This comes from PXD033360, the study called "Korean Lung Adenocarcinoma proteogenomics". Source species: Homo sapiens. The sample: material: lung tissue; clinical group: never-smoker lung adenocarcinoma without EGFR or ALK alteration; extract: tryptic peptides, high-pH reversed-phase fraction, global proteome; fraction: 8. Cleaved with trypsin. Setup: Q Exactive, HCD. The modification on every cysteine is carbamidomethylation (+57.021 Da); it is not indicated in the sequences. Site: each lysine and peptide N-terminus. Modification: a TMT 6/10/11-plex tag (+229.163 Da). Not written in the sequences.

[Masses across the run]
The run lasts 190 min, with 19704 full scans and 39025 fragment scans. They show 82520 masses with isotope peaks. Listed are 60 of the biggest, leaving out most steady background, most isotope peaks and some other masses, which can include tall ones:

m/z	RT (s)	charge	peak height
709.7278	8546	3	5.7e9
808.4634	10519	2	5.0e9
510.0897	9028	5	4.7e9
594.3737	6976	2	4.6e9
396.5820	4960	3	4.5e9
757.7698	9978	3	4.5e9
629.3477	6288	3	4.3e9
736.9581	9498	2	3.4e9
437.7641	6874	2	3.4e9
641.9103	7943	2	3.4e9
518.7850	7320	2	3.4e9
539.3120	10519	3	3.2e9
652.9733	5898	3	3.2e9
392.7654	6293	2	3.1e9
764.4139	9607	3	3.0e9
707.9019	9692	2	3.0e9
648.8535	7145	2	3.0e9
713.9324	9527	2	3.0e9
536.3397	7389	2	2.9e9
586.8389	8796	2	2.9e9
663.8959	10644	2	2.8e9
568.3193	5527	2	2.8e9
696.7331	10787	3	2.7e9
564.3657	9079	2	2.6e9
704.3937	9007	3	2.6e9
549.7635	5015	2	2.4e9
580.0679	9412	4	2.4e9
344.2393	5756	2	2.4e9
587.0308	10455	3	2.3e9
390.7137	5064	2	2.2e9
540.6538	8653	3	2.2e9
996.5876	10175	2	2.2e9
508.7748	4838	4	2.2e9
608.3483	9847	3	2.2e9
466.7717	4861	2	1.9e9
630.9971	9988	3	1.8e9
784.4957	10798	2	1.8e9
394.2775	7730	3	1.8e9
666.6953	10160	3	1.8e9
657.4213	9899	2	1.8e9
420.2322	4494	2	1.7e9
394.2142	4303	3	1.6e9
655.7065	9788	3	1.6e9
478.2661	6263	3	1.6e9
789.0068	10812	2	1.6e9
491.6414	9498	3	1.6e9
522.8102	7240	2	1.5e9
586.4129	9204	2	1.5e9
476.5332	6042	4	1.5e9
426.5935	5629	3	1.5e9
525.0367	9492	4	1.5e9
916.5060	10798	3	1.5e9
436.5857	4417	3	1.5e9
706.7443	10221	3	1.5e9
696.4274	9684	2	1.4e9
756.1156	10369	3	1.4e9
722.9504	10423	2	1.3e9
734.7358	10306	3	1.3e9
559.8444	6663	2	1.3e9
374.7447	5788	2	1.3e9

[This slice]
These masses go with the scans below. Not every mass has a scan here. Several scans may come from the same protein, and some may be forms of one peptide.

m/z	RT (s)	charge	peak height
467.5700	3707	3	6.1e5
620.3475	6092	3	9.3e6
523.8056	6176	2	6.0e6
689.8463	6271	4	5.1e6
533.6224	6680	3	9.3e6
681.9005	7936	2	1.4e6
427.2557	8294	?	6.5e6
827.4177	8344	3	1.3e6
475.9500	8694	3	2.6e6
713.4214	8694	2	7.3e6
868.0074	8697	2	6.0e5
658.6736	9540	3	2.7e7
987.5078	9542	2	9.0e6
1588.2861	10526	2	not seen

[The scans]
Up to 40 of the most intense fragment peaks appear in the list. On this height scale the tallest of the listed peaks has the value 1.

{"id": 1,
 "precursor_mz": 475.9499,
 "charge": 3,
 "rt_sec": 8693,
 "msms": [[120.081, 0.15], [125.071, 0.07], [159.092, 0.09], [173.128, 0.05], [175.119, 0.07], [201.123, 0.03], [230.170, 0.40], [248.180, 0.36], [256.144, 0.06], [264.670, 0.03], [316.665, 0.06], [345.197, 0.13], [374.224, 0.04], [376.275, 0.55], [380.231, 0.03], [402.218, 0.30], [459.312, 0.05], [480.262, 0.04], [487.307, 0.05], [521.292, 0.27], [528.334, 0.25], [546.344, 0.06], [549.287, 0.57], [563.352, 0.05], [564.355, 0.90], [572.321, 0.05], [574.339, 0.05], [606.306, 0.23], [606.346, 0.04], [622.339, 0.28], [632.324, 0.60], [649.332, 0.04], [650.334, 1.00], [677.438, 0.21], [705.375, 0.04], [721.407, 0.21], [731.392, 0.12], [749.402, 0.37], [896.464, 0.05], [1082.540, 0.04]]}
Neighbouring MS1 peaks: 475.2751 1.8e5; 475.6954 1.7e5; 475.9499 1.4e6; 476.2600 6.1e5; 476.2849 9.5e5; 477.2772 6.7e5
Call: DGFTVISKT [0.50]; or DGTFVISKT [0.25]
These differ by one swap of neighbours.
Peak assignments, taking the likeliest candidate: F immonium 120.08; int. TV-CO 173.13; int. TV 201.12; whole tag 230.17; b1 345.20; a2 374.22; b2 402.22; y2-H2O 459.31; a3 521.29; y3-H2O 546.34; b3 549.29; y3 564.36; a4 622.34; b4-H2O 632.32; b4 650.33; y4 677.44; a5 721.41; b5-H2O 731.39; b5 749.40

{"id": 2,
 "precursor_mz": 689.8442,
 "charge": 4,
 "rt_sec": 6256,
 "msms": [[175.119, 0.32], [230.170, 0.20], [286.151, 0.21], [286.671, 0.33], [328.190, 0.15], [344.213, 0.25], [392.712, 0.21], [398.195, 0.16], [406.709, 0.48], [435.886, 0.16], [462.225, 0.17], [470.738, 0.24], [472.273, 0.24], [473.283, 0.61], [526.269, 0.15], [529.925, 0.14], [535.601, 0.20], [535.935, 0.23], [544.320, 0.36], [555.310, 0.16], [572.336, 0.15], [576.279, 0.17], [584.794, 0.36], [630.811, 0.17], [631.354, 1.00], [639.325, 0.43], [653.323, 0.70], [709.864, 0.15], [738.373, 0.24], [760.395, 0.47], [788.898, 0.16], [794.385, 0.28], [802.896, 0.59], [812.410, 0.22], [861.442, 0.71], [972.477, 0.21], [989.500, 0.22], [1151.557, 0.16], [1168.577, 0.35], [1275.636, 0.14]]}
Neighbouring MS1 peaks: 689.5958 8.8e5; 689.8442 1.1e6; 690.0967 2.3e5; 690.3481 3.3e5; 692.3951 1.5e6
Call: NQM(ox)QEQLDHLGEVQTESAGIQR [0.90]
From: Pleckstrin homology domain-containing family A member 5 (PLEKHA5, Q9HAU0)
Peak assignments: y1 175.12; whole tag 230.17; y2-NH3 286.15; b1 344.21; b2 472.27; y4 473.28; y5 544.32; b3-CH4SO 555.31; y6 631.35; y7 760.40; b5-CH4SO 812.41; y8 861.44; y9-NH3 972.48; y9 989.50; b8-CH4SO 1168.58

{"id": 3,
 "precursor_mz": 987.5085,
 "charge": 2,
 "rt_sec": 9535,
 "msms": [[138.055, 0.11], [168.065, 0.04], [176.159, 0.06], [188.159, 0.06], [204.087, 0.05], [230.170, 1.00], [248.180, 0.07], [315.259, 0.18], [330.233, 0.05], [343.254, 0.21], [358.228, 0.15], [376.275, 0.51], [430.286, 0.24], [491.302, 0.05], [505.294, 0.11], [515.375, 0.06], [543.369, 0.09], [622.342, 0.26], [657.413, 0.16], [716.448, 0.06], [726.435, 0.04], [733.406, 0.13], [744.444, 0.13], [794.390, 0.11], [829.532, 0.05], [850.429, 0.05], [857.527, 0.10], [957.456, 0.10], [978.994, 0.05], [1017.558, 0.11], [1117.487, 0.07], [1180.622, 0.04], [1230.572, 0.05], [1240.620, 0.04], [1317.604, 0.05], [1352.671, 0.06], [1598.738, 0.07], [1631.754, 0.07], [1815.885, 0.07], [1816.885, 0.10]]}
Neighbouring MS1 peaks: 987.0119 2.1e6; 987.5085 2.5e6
Call: ISLNSLCYGDMDK [0.99]
From: Copine-3 (CPNE3, O75131)
Peak assignments: whole tag 230.17; a1 315.26; b1 343.25; y1 376.28; b2 430.29; y2 491.30; a3 515.38; b3 543.37; y3 622.34; b4 657.41; a5 716.45; b5-H2O 726.44; b5 744.44; y5 794.39; a6 829.53; b6 857.53; y6 957.46; precursor-NH3^2 978.99; b7 1017.56; y7 1117.49; b8 1180.62; y8 1230.57; y9 1317.60; b10 1352.67; b12 1598.74; y12 1631.75

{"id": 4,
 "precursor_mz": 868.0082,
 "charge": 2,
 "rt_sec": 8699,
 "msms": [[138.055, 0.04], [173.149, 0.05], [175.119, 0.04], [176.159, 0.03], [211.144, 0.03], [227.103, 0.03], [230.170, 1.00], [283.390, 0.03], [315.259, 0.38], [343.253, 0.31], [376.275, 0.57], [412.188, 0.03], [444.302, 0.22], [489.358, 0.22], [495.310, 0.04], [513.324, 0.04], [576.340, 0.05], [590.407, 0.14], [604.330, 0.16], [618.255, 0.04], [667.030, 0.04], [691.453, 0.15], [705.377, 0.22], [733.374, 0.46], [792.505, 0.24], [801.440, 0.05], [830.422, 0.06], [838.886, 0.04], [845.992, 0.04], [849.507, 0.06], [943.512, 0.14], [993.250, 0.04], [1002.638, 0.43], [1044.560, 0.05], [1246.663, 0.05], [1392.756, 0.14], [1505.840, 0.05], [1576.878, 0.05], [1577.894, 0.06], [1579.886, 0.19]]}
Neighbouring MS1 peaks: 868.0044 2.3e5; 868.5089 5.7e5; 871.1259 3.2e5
Call: ITCEPITTTLK [0.99]
From: Sodium channel protein type 7 subunit alpha (SCN7A, Q01118)
Peak assignments: int. PI 211.14; int. EP 227.10; whole tag 230.17; a1 315.26; b1 343.25; y1 376.28; b2 444.30; y2 489.36; a3 576.34; y3 590.41; b3 604.33; y4 691.45; a4 705.38; b4 733.37; y5 792.51; b5 830.42; b6 943.51; y7 1002.64; b7 1044.56; b9 1246.66; y10 1392.76

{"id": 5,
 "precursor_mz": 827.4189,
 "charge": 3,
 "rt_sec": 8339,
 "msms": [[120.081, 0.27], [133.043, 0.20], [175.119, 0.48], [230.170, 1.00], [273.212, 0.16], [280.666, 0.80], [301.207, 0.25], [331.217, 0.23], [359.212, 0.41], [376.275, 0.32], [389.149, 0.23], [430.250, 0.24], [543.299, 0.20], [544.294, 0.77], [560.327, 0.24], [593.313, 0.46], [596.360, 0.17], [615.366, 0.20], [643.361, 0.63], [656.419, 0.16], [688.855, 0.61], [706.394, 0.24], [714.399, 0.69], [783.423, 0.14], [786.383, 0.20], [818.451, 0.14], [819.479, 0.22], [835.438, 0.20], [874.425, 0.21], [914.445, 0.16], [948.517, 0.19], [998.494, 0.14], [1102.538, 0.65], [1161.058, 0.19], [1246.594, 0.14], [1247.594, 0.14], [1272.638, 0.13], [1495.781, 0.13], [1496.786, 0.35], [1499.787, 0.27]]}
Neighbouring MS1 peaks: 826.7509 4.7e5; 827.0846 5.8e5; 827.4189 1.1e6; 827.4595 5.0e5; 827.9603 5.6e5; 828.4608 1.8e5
Call: EANVACLDLGFQQGADTQRR selected as M+2 [0.99]
From: Complement factor I (CFI, P05156)
Peak assignments: F immonium 120.08; C(cam) immonium 133.04; y1 175.12; whole tag 230.17; y4^2 280.67; y2 331.22; b1 359.21; int. CLD 389.15; b2 430.25; y4-NH3 543.30; b3 544.29; y4 560.33; a4 615.37; b4 643.36; y12^2 688.86; b5 714.40; y7-NH3 786.38; b6 874.43; y8-NH3 914.45; b8 1102.54; y11-NH3 1246.59; y11-NH3+i 1247.59; b10 1272.64

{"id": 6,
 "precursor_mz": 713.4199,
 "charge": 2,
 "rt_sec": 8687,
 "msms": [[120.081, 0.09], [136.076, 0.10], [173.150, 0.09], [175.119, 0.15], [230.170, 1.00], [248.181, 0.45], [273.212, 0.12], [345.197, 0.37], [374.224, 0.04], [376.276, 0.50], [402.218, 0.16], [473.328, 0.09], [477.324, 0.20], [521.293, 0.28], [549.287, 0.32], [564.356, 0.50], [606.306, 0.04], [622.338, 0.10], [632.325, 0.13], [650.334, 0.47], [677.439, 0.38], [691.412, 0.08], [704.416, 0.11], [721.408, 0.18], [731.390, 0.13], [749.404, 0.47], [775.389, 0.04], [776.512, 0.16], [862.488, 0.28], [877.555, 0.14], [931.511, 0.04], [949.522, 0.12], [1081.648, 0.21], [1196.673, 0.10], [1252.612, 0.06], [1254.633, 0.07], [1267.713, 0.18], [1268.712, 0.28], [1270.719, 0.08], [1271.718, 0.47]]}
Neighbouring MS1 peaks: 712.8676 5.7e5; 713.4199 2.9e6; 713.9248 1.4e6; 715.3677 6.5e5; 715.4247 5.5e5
Call: DGFTVISKT [0.55]; or DGTFVISKT [0.20]
These differ by one swap of neighbours.
Peak assignments, taking the likeliest candidate: F immonium 120.08; whole tag 230.17; b1 345.20; a2 374.22; b2 402.22; y2 477.32; a3 521.29; b3 549.29; y3 564.36; a4 622.34; b4-H2O 632.33; b4 650.33; y4 677.44; precursor-H2O^2 704.42; a5 721.41; b5-H2O 731.39; b5 749.40; y5 776.51; b6 862.49; y6 877.56; b7-H2O 931.51; b7 949.52; y8 1081.65

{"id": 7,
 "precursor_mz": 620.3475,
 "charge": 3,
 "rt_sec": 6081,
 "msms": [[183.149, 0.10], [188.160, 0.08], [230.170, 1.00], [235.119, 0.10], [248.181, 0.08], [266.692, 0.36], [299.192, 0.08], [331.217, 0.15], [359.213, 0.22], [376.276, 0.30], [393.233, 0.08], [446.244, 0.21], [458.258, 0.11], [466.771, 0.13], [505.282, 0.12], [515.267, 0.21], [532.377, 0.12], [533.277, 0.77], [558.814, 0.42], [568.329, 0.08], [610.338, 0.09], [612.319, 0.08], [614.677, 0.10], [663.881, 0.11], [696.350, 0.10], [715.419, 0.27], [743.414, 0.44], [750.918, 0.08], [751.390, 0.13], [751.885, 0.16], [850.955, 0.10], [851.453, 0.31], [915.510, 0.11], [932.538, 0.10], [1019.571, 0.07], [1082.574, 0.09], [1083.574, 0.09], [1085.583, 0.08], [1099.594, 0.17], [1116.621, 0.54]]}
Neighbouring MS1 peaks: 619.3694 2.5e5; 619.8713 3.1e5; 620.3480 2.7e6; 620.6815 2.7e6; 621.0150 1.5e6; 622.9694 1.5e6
Call: ESSPIPSPTSDRK [0.99]
From: Spectrin beta chain, non-erythrocytic 1 (SPTBN1, Q01082)
Peak assignments: whole tag 230.17; y2^2 266.69; a1 331.22; b1 359.21; y1 376.28; b2 446.24; y6-NH3^2 458.26; y6^2 466.77; a3 505.28; b3-H2O 515.27; y2 532.38; b3 533.28; y8^2 558.81; b4-H2O 612.32; precursor-NH3^3 614.68; y10^2 663.88; a5 715.42; b5 743.41; y12^2 750.92; y6-NH3 915.51; y6 932.54; y7 1019.57; y8-NH3 1099.59; y8 1116.62

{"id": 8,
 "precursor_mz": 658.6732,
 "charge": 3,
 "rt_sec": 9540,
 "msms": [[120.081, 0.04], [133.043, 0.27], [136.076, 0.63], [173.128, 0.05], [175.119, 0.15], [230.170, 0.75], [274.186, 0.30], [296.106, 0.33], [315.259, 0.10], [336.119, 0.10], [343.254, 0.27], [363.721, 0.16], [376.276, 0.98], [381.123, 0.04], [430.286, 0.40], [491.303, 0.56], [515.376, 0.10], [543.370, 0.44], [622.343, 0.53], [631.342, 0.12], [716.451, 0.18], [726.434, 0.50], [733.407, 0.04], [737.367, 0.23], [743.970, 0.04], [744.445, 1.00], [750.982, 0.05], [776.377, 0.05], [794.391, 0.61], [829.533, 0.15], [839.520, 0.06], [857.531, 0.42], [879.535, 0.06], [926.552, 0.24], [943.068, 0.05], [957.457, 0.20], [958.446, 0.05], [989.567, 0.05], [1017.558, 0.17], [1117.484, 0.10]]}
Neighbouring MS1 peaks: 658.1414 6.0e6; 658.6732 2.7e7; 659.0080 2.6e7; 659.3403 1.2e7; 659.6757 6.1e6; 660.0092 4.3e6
Same neutral mass as scan 3, at another charge and at about the same time. Shared peaks include scan 3's b6, b7, y1, y2, y3, y5, y6 and y7.
Call: ISLNSLCYGDMDK [0.99]
From: Copine-3 (CPNE3, O75131)
Peak assignments: C(cam) immonium 133.04; Y immonium 136.08; whole tag 230.17; a1 315.26; int. YGD 336.12; b1 343.25; y1 376.28; int. CYG 381.12; b2 430.29; y2 491.30; a3 515.38; b3 543.37; y3 622.34; a5 716.45; b5-H2O 726.43; y4 737.37; b5 744.45; y5-H2O 776.38; y5 794.39; a6 829.53; b6-H2O 839.52; b6 857.53; y6 957.46; a7 989.57; b7 1017.56; y7 1117.48

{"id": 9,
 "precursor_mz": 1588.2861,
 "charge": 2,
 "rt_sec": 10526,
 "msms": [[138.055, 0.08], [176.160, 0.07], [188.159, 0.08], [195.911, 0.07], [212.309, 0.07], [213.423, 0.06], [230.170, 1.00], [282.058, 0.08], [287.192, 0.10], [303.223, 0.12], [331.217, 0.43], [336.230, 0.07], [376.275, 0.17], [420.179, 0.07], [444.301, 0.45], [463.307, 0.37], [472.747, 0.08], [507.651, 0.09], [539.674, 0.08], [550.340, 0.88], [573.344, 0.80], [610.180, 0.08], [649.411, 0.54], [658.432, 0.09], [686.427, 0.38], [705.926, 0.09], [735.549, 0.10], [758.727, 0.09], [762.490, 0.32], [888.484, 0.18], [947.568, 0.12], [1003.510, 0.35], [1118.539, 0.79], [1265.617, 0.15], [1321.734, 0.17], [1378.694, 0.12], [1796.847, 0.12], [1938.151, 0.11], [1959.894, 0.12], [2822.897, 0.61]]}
Call: TIELSDDDFLGECECTLGQIVSSK selected as M+1 [0.99]
From: Copine-3 (CPNE3, O75131)
Peak assignments: whole tag 230.17; a1 303.22; b1 331.22; y1 376.28; b2 444.30; y2 463.31; y3 550.34; b3 573.34; y4 649.41; a4 658.43; b4 686.43; y5 762.49; b6 888.48; y7 947.57; b7 1003.51; b8 1118.54; b9 1265.62; y10 1321.73; b10 1378.69

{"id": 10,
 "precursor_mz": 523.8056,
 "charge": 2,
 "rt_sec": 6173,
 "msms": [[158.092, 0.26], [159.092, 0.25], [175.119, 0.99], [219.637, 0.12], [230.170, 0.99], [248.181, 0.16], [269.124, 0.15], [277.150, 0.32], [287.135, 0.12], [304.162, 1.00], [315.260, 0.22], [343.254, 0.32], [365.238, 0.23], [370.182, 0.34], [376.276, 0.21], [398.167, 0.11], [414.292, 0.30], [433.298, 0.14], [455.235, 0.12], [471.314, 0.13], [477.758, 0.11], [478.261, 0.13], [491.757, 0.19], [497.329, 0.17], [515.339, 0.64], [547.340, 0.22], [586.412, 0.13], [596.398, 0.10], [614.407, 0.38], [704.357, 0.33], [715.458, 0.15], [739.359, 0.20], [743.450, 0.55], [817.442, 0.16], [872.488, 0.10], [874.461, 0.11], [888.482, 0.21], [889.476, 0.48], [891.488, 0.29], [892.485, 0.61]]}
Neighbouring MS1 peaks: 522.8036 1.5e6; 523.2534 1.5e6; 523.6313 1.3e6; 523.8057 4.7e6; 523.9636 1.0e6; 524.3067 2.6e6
Call: LATVEER [0.99]
From: SWI/SNF-related matrix-associated actin-dependent regulator of chromatin subfamily B member 1 (SMARCB1, Q12824)
Peak assignments: y1-NH3 158.09; y1 175.12; whole tag 230.17; y2-NH3 287.14; y2 304.16; a1 315.26; b1 343.25; b2 414.29; b3-H2O 497.33; b3 515.34; a4 586.41; b4-H2O 596.40; b4 614.41; y6 704.36; a5 715.46; b5 743.45; b6 872.49

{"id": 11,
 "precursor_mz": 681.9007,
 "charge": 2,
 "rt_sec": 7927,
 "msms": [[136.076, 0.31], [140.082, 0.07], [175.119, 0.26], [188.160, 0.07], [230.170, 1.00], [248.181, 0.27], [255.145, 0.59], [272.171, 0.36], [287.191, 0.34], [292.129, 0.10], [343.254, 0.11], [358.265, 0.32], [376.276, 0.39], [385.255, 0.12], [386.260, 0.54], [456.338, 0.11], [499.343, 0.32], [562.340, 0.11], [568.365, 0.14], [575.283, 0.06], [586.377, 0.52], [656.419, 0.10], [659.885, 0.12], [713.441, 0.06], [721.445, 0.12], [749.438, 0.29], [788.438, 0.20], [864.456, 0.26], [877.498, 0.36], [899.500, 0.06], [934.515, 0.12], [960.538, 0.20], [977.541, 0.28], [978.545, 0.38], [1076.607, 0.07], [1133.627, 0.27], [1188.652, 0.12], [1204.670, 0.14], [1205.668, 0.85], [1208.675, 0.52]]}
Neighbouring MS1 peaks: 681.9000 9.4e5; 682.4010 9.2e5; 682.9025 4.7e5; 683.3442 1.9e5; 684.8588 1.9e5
Call: GVISYQTLPR [0.99]
From: Pleckstrin homology domain-containing family A member 5 (PLEKHA5, Q9HAU0)
Peak assignments: Y immonium 136.08; y1 175.12; whole tag 230.17; y2-NH3 255.15; y2 272.17; b1 287.19; int. YQ 292.13; a2 358.27; y3 385.26; b2 386.26; b3 499.34; b4-H2O 568.37; b4 586.38; a5 721.45; b5 749.44; y7 864.46; b6 877.50; b7-H2O 960.54; y8 977.54; b7 978.55; y9 1076.61

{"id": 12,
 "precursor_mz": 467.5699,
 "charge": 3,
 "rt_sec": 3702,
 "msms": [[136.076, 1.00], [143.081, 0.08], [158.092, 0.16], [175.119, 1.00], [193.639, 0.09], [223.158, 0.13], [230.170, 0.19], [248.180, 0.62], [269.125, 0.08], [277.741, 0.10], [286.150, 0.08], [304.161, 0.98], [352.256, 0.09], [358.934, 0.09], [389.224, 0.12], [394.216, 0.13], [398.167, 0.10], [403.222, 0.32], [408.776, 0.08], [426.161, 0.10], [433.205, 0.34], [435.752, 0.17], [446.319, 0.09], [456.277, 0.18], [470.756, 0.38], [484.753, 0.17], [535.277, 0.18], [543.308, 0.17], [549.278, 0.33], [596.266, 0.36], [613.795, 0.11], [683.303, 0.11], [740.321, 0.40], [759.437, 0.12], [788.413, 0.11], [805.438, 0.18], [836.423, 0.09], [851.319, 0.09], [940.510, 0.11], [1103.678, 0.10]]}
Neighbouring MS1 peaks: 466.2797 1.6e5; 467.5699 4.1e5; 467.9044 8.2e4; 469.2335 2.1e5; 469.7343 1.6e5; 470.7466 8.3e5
Call: RSSTGSYEER [0.99]
From: Fasciculation and elongation protein zeta-2 (FEZ2, Q9UHY8)
Peak assignments: Y immonium 136.08; y1-NH3 158.09; y1 175.12; b1^2 193.64; whole tag 230.17; y2-H2O 286.15; y2 304.16; b6-H2O^2 394.22; b6^2 403.22; y3 433.21; b2-NH3 456.28; b7^2 484.75; b3-NH3 543.31; b8^2 549.28; y4 596.27; b9^2 613.80; y5 683.30; y6 740.32; b6-NH3 788.41; b6 805.44

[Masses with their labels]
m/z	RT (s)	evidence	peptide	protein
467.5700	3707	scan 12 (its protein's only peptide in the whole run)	RSSTGSYEER	FEZ2 (rests on one peptide)
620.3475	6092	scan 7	ESSPIPSPTSDRK	SPTBN1
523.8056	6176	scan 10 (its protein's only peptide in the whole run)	LATVEER	SMARCB1 (rests on one peptide)
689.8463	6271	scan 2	NQM(ox)QEQLDHLGEVQTESAGIQR	PLEKHA5
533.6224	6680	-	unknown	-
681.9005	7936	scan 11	GVISYQTLPR	PLEKHA5
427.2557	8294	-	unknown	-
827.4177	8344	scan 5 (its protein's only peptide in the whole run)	EANVACLDLGFQQGADTQRR selected as M+2	CFI (rests on one peptide)
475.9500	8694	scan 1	DGFTVISKT (only a guess)	-
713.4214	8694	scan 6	DGFTVISKT (uncertain)	-
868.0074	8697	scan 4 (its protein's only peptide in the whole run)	ITCEPITTTLK	SCN7A (rests on one peptide)
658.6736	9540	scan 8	ISLNSLCYGDMDK	CPNE3
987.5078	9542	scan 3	ISLNSLCYGDMDK	CPNE3
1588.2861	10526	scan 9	TIELSDDDFLGECECTLGQIVSSK selected as M+1	CPNE3

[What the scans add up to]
- Scans 2 and 11: 2 peptides of Pleckstrin homology domain-containing family A member 5 (PLEKHA5, Q9HAU0). These scans cover residues 432-441 and 734-755 of its 1116 residues.
- Scans 3, 8 and 9: 2 peptides of Copine-3 (CPNE3, O75131). These scans cover residues 86-109 and 196-208 of its 537 residues.